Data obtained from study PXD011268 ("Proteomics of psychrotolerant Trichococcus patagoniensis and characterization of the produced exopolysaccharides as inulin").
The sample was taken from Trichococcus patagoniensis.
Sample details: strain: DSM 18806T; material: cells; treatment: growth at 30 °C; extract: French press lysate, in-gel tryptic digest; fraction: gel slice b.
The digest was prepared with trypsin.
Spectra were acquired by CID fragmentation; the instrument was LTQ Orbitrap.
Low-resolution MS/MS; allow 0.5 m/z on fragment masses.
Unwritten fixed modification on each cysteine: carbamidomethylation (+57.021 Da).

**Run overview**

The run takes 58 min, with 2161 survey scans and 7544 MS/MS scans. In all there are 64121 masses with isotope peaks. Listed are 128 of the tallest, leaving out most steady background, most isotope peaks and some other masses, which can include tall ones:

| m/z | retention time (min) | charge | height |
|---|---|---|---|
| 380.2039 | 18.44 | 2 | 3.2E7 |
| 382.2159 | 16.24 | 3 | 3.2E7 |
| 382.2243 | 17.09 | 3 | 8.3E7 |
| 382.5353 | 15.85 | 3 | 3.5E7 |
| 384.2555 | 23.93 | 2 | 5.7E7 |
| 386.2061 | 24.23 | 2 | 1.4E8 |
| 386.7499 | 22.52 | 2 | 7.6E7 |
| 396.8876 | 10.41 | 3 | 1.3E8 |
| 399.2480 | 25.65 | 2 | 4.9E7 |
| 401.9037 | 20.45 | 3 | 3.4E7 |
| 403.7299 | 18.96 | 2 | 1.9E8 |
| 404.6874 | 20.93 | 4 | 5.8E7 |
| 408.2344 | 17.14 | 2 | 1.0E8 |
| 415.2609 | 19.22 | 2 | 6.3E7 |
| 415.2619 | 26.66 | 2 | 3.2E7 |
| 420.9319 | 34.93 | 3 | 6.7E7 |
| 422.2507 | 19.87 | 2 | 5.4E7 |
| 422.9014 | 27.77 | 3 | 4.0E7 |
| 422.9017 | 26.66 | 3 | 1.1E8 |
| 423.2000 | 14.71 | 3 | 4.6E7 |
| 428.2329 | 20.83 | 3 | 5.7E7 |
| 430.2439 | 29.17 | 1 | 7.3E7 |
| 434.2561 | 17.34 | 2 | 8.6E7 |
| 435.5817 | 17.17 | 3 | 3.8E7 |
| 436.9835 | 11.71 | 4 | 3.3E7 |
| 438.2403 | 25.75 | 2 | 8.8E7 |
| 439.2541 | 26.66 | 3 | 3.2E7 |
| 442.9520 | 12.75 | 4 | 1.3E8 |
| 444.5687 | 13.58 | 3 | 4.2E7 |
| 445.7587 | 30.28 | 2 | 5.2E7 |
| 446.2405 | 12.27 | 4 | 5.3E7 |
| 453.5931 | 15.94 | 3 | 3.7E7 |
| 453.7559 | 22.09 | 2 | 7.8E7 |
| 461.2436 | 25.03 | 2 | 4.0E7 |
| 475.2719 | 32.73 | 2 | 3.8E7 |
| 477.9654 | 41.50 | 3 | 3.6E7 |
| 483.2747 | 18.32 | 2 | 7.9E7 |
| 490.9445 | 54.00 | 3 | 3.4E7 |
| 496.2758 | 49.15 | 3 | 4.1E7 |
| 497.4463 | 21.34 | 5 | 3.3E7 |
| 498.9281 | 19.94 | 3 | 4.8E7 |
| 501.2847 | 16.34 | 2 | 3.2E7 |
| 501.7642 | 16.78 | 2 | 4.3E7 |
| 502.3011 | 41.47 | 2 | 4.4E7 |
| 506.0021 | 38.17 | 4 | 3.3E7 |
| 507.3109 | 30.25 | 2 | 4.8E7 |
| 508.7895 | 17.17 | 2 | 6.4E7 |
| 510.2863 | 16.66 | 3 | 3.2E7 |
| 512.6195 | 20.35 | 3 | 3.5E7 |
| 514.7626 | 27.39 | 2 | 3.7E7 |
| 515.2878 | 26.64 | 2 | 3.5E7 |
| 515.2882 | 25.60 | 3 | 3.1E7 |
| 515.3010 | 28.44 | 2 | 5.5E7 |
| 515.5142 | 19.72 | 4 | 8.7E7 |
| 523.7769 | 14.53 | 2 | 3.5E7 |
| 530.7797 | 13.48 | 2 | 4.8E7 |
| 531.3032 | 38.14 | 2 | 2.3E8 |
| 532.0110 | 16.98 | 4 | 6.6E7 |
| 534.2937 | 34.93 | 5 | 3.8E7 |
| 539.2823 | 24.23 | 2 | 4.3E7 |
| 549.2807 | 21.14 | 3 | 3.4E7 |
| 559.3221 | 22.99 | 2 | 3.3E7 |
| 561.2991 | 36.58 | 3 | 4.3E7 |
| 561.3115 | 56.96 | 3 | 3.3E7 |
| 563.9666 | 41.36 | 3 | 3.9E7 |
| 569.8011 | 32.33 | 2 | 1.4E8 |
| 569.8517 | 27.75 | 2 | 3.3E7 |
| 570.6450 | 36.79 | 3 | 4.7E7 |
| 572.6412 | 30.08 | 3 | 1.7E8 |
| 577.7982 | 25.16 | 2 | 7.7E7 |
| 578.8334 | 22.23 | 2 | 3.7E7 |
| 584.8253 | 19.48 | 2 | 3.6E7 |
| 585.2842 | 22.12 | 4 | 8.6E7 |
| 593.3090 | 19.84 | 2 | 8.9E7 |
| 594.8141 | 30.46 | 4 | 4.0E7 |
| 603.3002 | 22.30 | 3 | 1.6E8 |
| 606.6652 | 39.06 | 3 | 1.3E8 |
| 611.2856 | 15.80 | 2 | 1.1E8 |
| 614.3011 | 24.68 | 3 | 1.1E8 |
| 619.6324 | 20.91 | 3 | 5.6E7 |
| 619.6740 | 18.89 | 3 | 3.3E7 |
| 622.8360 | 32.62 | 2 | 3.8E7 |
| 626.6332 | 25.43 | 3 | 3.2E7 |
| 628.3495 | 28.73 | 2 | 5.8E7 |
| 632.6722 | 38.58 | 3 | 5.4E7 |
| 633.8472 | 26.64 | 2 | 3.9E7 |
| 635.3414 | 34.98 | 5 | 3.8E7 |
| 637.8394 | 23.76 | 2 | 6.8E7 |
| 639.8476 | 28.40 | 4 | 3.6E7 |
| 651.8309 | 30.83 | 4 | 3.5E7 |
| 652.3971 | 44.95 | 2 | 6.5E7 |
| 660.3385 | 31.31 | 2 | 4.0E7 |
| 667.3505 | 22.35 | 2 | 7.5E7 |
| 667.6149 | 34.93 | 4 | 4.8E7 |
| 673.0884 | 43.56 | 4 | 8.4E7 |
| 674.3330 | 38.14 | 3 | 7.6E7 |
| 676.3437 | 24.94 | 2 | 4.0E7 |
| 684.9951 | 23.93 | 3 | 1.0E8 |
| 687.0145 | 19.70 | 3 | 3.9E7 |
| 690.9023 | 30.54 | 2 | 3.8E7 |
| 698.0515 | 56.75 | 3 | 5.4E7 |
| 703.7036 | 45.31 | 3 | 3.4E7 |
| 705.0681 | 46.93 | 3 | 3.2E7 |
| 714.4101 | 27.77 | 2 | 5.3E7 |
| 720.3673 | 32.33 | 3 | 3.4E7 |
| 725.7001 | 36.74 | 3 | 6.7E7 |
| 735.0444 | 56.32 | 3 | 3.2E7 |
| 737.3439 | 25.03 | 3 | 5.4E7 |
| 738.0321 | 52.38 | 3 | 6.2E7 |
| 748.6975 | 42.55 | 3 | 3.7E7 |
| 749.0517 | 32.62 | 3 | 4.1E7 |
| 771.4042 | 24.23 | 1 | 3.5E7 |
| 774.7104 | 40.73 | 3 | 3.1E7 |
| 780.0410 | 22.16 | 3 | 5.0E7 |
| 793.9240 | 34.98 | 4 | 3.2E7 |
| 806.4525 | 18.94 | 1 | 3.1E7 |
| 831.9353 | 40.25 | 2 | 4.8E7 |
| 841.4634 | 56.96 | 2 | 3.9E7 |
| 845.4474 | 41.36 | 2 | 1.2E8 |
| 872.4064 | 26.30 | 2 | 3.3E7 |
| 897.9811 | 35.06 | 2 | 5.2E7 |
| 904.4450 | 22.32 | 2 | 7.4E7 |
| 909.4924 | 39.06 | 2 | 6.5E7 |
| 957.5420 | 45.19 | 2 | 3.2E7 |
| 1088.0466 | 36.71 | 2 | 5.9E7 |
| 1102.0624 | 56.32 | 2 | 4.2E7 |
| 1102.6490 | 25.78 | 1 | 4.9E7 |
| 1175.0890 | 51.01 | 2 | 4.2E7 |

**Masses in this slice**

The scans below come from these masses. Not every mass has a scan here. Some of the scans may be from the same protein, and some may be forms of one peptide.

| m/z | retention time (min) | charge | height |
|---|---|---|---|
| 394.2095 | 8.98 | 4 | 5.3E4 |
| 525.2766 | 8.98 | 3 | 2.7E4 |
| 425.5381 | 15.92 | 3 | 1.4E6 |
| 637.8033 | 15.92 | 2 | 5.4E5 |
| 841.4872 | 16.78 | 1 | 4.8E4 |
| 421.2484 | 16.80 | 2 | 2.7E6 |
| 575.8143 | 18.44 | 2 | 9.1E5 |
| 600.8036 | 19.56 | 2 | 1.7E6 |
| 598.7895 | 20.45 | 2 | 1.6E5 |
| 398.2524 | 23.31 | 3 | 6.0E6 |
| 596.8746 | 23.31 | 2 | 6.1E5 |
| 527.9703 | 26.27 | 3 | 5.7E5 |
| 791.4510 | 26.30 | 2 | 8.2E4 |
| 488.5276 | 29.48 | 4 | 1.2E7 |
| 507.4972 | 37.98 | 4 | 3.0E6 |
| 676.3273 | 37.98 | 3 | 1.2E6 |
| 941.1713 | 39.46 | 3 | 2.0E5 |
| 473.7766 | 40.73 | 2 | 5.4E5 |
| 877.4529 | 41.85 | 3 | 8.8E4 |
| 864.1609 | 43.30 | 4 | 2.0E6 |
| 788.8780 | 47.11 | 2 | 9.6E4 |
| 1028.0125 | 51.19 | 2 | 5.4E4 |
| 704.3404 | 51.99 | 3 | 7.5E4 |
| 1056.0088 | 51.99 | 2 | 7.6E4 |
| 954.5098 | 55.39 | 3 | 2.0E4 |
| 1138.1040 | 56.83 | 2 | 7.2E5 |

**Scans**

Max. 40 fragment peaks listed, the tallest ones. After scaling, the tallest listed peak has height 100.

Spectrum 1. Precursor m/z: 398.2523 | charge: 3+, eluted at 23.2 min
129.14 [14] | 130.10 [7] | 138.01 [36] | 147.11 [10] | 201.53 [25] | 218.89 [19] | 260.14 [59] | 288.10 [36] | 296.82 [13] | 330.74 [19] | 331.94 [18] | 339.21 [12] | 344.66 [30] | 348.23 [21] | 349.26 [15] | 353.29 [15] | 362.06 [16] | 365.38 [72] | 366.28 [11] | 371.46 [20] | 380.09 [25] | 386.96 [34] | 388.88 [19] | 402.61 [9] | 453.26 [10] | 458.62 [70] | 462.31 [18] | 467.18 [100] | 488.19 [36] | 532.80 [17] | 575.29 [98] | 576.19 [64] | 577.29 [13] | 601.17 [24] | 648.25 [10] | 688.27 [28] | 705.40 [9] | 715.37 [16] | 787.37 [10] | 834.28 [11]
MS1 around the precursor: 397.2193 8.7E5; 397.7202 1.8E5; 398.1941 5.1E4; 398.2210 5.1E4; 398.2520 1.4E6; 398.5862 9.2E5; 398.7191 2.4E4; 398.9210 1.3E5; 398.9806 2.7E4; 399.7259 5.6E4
Assigned peaks: 147.11 (y1) | 260.14 (y2) | 488.19 (y4) | 601.17 (y5) | 715.37 (y6) | 532.80 (y9(2+)) | 365.38 (b3) | 296.82 (b5(2+)) | 705.40 (b6) | 353.29 (b6(2+)) | 402.61 (b7(2+)) | 467.18 (b8(2+)) | 366.28 (b3 13C)
Candidate peptides:
- KVHINIVEIK - 0.99
From: Small ribosomal subunit protein uS3 (rpsC, A0A2T5IP89)

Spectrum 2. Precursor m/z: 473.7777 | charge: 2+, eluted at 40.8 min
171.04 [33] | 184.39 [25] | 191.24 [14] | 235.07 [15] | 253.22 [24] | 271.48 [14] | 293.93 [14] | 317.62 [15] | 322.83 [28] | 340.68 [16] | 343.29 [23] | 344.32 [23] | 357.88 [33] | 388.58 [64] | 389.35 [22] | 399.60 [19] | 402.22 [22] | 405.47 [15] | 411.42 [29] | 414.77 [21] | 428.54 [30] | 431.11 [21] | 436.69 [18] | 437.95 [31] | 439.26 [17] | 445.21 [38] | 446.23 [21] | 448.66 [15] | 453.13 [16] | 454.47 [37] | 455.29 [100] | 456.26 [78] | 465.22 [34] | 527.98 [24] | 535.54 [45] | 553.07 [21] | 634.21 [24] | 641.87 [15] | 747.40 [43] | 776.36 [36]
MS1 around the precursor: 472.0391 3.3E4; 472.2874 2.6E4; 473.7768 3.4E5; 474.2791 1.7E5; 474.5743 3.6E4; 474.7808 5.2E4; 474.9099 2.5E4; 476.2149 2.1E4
Assigned peaks: 402.22 (y3) | 776.36 (y6) | 388.58 (y6(2+)) | 445.21 (y7(2+)) | 171.04 (b2)
Candidate peptides:
- GLFNLNIR - 0.90
From: AIPR protein (C8U37_103125, A0A2T5IPM6)

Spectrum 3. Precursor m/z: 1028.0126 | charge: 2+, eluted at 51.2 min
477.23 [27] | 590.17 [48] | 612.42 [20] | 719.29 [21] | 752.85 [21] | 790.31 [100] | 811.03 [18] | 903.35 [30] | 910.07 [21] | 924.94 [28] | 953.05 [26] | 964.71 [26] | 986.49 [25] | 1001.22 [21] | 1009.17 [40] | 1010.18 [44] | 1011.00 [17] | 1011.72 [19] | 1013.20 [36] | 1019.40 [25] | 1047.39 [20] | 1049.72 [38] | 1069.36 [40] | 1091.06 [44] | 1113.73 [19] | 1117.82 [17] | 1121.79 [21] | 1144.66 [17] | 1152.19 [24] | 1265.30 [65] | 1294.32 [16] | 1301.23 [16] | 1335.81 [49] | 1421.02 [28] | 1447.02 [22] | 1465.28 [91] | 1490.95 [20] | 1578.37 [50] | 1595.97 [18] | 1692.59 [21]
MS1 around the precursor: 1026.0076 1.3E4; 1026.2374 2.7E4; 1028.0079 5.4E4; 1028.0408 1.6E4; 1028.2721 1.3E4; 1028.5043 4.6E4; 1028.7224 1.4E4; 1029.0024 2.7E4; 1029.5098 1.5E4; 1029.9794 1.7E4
Assigned peaks: 477.23 (y4) | 590.17 (y5) | 719.29 (y6) | 790.31 (y7) | 903.35 (y8) | 1152.19 (b10) | 1265.30 (b11) | 1692.59 (b15) | 910.07 (y16-H2O(2+))
Candidate peptides:
- AFFAQTEEEVLAELNSTR - 0.90
From: P-type Ca(2+) transporter (C8U37_10563, A0A2T5IMW7)

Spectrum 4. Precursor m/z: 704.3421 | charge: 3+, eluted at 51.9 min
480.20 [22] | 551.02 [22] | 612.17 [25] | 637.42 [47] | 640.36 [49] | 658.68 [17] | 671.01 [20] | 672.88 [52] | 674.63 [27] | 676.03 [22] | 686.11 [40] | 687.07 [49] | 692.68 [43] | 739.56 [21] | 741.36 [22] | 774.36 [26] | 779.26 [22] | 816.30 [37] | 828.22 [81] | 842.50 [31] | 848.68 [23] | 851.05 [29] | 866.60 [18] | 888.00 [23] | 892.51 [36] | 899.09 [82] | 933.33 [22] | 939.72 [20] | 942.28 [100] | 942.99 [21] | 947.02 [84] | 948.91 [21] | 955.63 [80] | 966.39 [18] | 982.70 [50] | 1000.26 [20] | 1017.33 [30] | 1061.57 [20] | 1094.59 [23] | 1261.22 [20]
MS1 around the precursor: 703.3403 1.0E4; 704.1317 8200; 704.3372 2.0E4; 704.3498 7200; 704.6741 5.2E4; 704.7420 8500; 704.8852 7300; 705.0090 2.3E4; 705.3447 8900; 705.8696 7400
Assigned peaks: 480.20 (y4) | 551.02 (y5) | 851.05 (y7) | 966.39 (y8) | 612.17 (y10(2+)) | 686.11 (y11(2+)) | 892.51 (y15(2+)) | 942.28 (y16(2+)) | 741.36 (b7) | 888.00 (b8) | 1017.33 (b9) | 816.30 (b14(2+)) | 947.02 (b16(2+)) | 982.70 (b17(2+)) | 933.33 (y16-H2O(2+))
Candidate peptides:
- NLVDVEAFEQDWNAYVAK - 0.99
From: Carbohydrate ABC transporter substrate-binding protein (CUT1 family) (C8U37_11028, A0A2T5IJY1)

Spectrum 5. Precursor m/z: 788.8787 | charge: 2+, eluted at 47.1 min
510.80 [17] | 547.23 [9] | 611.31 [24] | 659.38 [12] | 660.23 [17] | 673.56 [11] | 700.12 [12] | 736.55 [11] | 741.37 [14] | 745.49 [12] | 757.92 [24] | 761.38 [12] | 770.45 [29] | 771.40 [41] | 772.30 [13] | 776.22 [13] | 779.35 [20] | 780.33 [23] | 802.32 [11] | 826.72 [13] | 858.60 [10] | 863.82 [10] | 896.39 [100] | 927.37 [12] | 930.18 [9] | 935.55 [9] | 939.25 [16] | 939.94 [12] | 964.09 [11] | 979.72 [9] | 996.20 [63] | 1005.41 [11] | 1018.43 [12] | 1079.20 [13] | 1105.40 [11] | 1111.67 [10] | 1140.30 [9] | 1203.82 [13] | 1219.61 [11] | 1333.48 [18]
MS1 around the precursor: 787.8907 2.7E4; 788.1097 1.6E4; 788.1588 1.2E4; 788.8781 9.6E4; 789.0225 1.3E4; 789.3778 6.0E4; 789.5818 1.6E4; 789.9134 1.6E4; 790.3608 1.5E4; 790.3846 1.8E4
Assigned peaks: 611.31 (y5) | 1018.43 (y8) | 1105.40 (y9) | 1219.61 (y10) | 1333.48 (y11) | 802.32 (b7-NH3)
Candidate peptides:
- NENNSFLFYGLMK - 0.99
From: Type I restriction enzyme S subunit (C8U37_10868, A0A2T5IL04)

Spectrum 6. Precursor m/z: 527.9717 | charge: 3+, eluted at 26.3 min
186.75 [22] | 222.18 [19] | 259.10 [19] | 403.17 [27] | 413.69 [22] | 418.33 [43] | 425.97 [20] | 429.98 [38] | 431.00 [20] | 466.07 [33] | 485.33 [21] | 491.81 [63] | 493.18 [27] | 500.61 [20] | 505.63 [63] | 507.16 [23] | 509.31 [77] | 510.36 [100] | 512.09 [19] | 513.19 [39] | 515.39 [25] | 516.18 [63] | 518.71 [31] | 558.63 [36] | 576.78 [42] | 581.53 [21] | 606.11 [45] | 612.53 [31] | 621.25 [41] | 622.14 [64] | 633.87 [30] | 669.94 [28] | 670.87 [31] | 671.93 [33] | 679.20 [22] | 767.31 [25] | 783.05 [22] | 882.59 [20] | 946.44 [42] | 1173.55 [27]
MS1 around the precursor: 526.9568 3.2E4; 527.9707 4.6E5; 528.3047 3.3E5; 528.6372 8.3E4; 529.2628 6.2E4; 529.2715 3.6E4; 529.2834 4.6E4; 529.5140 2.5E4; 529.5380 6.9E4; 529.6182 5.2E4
Assigned peaks: 429.98 (y4) | 558.63 (y5) | 621.25 (y11(2+)) | 670.87 (y12(2+)) | 767.31 (b7) | 513.19 (b9(2+)) | 576.78 (b10(2+)) | 612.53 (b11(2+))
Candidate peptides:
- IKVPSLEEQQAIAR - 0.90
From: Type I restriction enzyme S subunit (C8U37_10868, A0A2T5IL04)

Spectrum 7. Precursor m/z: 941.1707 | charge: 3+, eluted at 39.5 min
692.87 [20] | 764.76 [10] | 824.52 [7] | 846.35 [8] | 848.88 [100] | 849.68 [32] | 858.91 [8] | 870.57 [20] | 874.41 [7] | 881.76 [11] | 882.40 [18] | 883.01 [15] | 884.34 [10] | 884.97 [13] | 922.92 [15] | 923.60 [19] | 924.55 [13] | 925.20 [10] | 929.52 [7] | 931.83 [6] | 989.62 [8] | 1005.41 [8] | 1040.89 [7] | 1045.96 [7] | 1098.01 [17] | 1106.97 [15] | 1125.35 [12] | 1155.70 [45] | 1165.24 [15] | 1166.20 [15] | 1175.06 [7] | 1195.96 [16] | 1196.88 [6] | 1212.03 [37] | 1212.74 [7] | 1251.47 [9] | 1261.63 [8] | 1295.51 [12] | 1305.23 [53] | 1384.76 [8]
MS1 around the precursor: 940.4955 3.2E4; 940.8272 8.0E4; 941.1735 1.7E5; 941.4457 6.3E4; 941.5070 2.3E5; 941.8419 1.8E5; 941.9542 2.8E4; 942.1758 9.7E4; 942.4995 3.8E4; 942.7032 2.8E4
Assigned peaks: 1384.76 (y12) | 692.87 (y12(2+)) | 848.88 (y15(2+)) | 884.34 (y16(2+)) | 1005.41 (y18(2+)) | 1040.89 (y19(2+)) | 1098.01 (y20(2+)) | 1155.70 (y21(2+)) | 1212.03 (y22(2+)) | 1261.63 (y23(2+)) | 1305.23 (y24(2+)) | 870.57 (y24(3+)) | 1175.06 (b22(2+)) | 1295.51 (b24(2+)) | 1166.20 (b22-H2O(2+))
Candidate peptides:
- VLSVLDNAELAPSQPKDSELEIIQGR - 0.90
From: ATP-binding cassette subfamily B protein (C8U37_10918, A0A2T5IK98)

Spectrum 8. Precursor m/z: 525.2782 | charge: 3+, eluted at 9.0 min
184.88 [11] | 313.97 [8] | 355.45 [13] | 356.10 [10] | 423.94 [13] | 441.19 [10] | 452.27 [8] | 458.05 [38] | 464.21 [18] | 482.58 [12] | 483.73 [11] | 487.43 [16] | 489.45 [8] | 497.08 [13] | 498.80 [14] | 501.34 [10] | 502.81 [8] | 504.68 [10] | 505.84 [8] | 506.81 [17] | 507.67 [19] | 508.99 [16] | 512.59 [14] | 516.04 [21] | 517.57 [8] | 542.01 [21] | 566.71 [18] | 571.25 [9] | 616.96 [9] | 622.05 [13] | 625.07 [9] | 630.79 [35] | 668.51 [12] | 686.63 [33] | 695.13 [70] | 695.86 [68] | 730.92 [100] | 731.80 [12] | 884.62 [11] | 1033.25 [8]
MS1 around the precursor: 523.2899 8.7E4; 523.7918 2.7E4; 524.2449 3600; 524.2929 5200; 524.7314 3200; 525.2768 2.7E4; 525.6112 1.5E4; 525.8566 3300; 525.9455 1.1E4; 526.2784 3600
Assigned peaks: 1033.25 (y8) | 517.57 (y8(2+)) | 566.71 (y9(2+)) | 630.79 (y10(2+)) | 695.13 (y11(2+)) | 730.92 (y12(2+)) | 313.97 (b3) | 507.67 (b9(2+)) | 622.05 (y10-H2O(2+)) | 686.63 (y11-H2O(2+)) | 458.05 (y11-H2O(3+)) | 498.80 (b9-H2O(2+)) | 464.21 (b8(2+) or y11(3+))
Candidate peptides:
- LAEQVEEKSEKQR - 0.99
From: DNA helicase-2/ATP-dependent DNA helicase PcrA (C8U37_11446, A0A2T5IHK1)

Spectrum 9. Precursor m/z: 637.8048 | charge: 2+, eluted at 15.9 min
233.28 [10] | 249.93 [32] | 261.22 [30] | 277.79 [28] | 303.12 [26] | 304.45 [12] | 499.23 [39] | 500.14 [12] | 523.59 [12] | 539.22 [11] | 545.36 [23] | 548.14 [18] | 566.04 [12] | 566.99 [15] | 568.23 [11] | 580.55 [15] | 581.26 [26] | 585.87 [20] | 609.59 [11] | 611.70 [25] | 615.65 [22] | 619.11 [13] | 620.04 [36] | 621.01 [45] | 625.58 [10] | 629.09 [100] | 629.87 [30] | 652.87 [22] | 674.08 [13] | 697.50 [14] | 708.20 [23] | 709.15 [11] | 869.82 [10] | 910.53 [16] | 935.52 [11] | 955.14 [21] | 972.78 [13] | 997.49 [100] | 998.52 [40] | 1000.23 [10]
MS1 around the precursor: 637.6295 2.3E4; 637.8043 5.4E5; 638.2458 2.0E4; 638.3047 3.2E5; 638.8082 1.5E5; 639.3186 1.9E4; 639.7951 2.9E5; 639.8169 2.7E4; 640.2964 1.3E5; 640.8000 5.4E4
Assigned peaks: 303.12 (y2) | 545.36 (y4) | 708.20 (y5) | 910.53 (y7) | 997.49 (y8) | 499.23 (y8(2+)) | 566.99 (b5) | 261.22 (b2-NH3) | 249.93 (a2) | 629.09 (prec-H2O(2+)) | 709.15 (y5 13C) | 998.52 (y8 13C)
Candidate peptides:
- NYSSDYIEKR - 0.99
From: Carbohydrate ABC transporter substrate-binding protein (CUT1 family) (C8U37_11028, A0A2T5IJY1)

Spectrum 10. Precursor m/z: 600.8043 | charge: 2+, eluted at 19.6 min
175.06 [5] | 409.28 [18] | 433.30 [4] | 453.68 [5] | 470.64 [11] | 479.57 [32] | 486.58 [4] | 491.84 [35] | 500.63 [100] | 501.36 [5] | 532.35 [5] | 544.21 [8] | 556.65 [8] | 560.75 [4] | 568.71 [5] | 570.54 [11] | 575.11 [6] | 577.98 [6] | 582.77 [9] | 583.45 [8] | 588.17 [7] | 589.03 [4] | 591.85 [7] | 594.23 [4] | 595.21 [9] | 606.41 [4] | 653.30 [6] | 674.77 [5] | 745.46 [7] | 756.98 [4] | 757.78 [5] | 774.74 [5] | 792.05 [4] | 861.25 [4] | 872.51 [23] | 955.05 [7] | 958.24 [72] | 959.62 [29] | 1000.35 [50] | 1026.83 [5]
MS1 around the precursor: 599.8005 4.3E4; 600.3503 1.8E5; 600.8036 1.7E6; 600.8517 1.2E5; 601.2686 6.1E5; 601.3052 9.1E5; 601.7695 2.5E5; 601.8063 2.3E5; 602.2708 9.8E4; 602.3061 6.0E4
Assigned peaks: 175.06 (y1) | 409.28 (y3) | 595.21 (y5) | 872.51 (y7) | 1000.35 (y8) | 500.63 (y8(2+)) | 606.41 (b5) | 491.84 (y8-H2O(2+)) | 588.17 (b5-H2O) | 591.85 (prec-H2O(2+))
Candidate peptides:
- TVQNYSVYAR - 0.99
From: P-type Ca(2+) transporter (C8U37_10563, A0A2T5IMW7)

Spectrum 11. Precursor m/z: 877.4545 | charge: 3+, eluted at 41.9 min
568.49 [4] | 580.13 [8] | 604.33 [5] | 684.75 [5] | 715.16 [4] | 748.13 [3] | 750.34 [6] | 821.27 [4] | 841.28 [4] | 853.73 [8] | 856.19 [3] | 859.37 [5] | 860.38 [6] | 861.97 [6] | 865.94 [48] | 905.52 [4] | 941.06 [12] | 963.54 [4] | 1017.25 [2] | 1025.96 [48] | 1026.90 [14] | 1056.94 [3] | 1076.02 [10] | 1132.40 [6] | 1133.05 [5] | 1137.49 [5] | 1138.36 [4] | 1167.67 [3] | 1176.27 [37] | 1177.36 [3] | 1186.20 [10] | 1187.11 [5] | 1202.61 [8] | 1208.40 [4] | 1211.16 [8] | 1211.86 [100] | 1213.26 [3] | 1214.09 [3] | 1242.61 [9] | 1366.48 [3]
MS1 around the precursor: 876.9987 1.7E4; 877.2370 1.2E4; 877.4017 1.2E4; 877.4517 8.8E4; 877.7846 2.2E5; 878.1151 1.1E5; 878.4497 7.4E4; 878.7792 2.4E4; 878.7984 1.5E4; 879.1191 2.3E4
Assigned peaks: none made
Candidate peptides: no confident match

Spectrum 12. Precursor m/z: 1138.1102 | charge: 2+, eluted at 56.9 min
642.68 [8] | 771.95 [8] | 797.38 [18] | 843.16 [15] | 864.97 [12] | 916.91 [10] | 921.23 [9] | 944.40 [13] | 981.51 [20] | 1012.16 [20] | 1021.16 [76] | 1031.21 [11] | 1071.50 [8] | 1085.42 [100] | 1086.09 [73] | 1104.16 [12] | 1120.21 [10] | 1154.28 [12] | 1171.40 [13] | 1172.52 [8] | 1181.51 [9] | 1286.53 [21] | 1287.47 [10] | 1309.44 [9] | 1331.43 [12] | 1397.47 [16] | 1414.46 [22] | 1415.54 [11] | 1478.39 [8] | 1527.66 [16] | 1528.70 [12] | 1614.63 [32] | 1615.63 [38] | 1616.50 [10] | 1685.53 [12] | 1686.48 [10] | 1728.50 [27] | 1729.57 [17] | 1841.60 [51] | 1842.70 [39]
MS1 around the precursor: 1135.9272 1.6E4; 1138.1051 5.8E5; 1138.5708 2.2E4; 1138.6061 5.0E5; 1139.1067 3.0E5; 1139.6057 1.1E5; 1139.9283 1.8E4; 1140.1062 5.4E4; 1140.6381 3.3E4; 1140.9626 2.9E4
Assigned peaks: 1104.16 (y10) | 1331.43 (y12) | 1614.63 (y15) | 944.40 (b9) | 1171.40 (b11) | 1286.53 (b12) | 1615.63 (b15) | 1728.50 (b16) | 864.97 (b16(2+)) | 843.16 (y8-NH3) | 1154.28 (b11-NH3) | 1397.47 (b13-H2O) | 1172.52 (b11 13C) | 1287.47 (b12 13C) | 1616.50 (b15 13C) | 1729.57 (b16 13C)
Candidate peptides:
- M(+15.99)GQARTLLGLNDESLISELAK - 0.50
From: Chromosome segregation DNA-binding protein (C8U37_11311, A0A2T5IIF8), if the peptide is right

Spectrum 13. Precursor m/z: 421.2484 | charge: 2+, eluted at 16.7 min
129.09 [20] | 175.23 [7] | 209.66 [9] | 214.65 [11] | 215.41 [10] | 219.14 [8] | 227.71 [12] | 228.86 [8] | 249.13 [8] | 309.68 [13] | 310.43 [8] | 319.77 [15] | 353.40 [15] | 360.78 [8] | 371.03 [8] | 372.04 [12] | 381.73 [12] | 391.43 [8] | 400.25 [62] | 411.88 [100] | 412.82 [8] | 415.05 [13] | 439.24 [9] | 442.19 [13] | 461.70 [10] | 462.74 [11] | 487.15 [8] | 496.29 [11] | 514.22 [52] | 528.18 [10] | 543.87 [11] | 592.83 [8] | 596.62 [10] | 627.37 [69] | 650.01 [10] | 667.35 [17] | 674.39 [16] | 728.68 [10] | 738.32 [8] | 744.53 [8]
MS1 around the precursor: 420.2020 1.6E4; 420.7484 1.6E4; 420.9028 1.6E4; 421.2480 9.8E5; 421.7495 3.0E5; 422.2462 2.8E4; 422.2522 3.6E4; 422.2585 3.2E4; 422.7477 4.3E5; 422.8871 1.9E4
Assigned peaks: 175.23 (y1) | 400.25 (y3) | 514.22 (y4) | 627.37 (y5) | 442.19 (b4) | 667.35 (b6) | 411.88 (prec-H2O(2+))
Candidate peptides:
- LTLNPQR - 0.90
From: Gamma-glutamyl phosphate reductase (proA, A0A2T5IFT1)

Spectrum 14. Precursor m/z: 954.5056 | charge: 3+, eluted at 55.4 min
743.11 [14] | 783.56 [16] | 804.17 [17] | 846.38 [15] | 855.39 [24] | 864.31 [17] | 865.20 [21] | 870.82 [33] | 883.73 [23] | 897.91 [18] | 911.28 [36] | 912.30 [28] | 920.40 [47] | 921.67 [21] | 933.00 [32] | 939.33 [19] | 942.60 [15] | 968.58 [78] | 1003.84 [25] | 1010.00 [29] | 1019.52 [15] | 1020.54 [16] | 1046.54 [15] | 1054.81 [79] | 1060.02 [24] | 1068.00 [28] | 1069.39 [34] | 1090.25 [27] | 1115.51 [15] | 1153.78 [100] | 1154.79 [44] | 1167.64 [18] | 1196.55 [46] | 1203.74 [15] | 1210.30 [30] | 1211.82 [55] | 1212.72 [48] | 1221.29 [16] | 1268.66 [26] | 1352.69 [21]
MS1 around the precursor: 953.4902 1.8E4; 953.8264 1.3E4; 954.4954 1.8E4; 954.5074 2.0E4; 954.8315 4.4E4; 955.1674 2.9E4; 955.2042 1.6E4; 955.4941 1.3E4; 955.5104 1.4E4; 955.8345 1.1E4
Assigned peaks: 1020.54 (y8) | 911.28 (y15(2+)) | 968.58 (y16(2+)) | 1003.84 (y17(2+)) | 1054.81 (y18(2+)) | 1090.25 (y19(2+)) | 1211.82 (y21(2+)) | 1153.78 (b11) | 865.20 (b16(2+)) | 855.39 (b8 or y14(2+)) | 921.67 (b17(2+) or y24(3+)) | 1268.66 (b12 or y22(2+))
Candidate peptides:
- VLILDEATANIDTETELLIQESM(+15.99)RK - 0.90
From: ATP-binding cassette subfamily B protein (C8U37_10918, A0A2T5IK98)

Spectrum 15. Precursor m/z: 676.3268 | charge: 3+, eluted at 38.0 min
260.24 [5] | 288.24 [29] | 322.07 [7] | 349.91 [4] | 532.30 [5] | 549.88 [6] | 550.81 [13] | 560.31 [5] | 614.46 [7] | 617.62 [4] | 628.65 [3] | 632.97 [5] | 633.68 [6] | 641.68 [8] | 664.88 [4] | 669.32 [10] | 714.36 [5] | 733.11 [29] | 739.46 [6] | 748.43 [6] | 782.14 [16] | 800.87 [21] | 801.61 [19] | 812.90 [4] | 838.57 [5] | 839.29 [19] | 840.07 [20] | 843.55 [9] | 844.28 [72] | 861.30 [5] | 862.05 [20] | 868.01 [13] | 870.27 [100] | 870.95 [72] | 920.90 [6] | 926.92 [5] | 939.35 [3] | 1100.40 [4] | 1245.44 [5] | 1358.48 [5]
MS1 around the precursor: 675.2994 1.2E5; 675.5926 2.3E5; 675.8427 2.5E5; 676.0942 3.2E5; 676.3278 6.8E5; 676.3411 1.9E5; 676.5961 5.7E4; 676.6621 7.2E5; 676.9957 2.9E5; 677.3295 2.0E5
Assigned peaks: 288.24 (y2) | 669.32 (y5) | 782.14 (y6) | 617.62 (y10(2+)) | 839.29 (y14(2+)) | 920.90 (y15(2+)) | 349.91 (b2) | 1245.44 (b10) | 1358.48 (b11) | 748.43 (b12(2+)) | 812.90 (b13(2+)) | 870.27 (b14(2+)) | 926.92 (b15(2+)) | 939.35 (b7-NH3) | 861.30 (b14-H2O(2+)) | 862.05 (b14-NH3(2+)) | 322.07 (a2)
Candidate peptides:
- WYAEKDYAAFLHEDLR - 0.99
From: Small ribosomal subunit protein uS3 (rpsC, A0A2T5IP89)

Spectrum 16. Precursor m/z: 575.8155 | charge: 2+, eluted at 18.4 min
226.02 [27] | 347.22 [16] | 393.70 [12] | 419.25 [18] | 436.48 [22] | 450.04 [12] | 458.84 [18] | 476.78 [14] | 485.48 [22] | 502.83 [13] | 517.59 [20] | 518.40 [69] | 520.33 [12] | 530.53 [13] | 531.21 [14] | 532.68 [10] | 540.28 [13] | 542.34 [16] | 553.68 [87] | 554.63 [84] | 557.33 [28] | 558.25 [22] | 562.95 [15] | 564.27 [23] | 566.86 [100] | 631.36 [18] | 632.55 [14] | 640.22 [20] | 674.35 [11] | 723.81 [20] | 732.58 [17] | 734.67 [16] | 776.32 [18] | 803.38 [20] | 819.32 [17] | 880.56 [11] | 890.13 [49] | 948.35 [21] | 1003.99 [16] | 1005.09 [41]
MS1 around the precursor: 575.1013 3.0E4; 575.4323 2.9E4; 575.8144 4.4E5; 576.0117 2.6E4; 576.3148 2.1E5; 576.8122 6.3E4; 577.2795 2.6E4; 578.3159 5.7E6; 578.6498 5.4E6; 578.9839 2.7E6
Assigned peaks: 520.33 (y5) | 518.40 (b4) | 631.36 (b5) | 819.32 (b7) | 419.25 (b3 or y4) | 732.58 (y7 or b6) | 566.86 (prec-H2O(2+))
Candidate peptides:
- DRFVITSANK - 0.99
From: Carbohydrate ABC transporter substrate-binding protein (CUT1 family) (C8U37_11028, A0A2T5IJY1)

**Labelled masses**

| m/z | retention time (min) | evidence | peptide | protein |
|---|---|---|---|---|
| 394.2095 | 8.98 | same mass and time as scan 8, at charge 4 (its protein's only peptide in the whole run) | LAEQVEEKSEKQR | DNA helicase-2/ATP-dependent DNA helicase PcrA (A0A2T5IHK1) (rests on one peptide) |
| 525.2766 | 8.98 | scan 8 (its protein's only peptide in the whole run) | LAEQVEEKSEKQR | DNA helicase-2/ATP-dependent DNA helicase PcrA (A0A2T5IHK1) (rests on one peptide) |
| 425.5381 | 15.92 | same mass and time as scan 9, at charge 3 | NYSSDYIEKR | Carbohydrate ABC transporter substrate-binding protein (CUT1 family) (A0A2T5IJY1) |
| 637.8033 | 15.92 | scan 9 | NYSSDYIEKR | Carbohydrate ABC transporter substrate-binding protein (CUT1 family) (A0A2T5IJY1) |
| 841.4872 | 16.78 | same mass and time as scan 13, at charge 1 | LTLNPQR | proA |
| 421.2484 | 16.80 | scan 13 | LTLNPQR | proA |
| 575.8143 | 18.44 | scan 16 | DRFVITSANK | Carbohydrate ABC transporter substrate-binding protein (CUT1 family) (A0A2T5IJY1) |
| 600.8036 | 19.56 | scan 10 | TVQNYSVYAR | P-type Ca(2+) transporter (A0A2T5IMW7) |
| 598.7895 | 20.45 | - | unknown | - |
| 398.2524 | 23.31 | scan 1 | KVHINIVEIK | rpsC |
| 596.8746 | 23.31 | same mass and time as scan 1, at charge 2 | KVHINIVEIK | rpsC |
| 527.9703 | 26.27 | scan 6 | IKVPSLEEQQAIAR | Type I restriction enzyme S subunit (A0A2T5IL04) |
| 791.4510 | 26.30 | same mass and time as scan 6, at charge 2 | IKVPSLEEQQAIAR | Type I restriction enzyme S subunit (A0A2T5IL04) |
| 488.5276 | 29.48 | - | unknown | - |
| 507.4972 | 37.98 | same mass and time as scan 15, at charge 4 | WYAEKDYAAFLHEDLR | rpsC |
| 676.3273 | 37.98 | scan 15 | WYAEKDYAAFLHEDLR | rpsC |
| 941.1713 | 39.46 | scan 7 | VLSVLDNAELAPSQPKDSELEIIQGR | ATP-binding cassette subfamily B protein (A0A2T5IK98) |
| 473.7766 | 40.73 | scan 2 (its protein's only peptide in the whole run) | GLFNLNIR | AIPR protein (A0A2T5IPM6) (rests on one peptide) |
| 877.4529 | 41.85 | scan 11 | unknown | - |
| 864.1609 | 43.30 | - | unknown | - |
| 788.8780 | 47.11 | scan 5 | NENNSFLFYGLMK | Type I restriction enzyme S subunit (A0A2T5IL04) |
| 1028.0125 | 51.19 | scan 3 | AFFAQTEEEVLAELNSTR | P-type Ca(2+) transporter (A0A2T5IMW7) |
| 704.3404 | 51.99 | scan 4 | NLVDVEAFEQDWNAYVAK | Carbohydrate ABC transporter substrate-binding protein (CUT1 family) (A0A2T5IJY1) |
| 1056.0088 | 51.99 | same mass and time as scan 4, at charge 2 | NLVDVEAFEQDWNAYVAK | Carbohydrate ABC transporter substrate-binding protein (CUT1 family) (A0A2T5IJY1) |
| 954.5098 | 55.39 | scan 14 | VLILDEATANIDTETELLIQESM(+15.99)RK | ATP-binding cassette subfamily B protein (A0A2T5IK98) |
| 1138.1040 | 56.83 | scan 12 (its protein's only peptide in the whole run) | M(+15.99)GQARTLLGLNDESLISELAK (uncertain) | Chromosome segregation DNA-binding protein (A0A2T5IIF8), if the peptide is right (rests on one peptide) |

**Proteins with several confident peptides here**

- Scans 1 and 15: 2 peptides of Small ribosomal subunit protein uS3 (rpsC, A0A2T5IP89). These scans cover residues 22-37 and 97-106 of its 218 residues.
- Scans 3 and 10: 2 peptides of P-type Ca(2+) transporter (C8U37_10563, A0A2T5IMW7). These scans cover residues 9-26 and 587-596 of its 890 residues.
- Scans 4, 9 and 16: 3 peptides of Carbohydrate ABC transporter substrate-binding protein (CUT1 family) (C8U37_11028, A0A2T5IJY1). These scans cover residues 83-92, 284-301 and 351-360 of its 537 residues.
- Scans 5 and 6: 2 peptides of Type I restriction enzyme S subunit (C8U37_10868, A0A2T5IL04). These scans cover residues 152-165 and 320-332 of its 414 residues.
- Scans 7 and 14: 2 peptides of ATP-binding cassette subfamily B protein (C8U37_10918, A0A2T5IK98). These scans cover residues 326-351 and 509-533 of its 591 residues.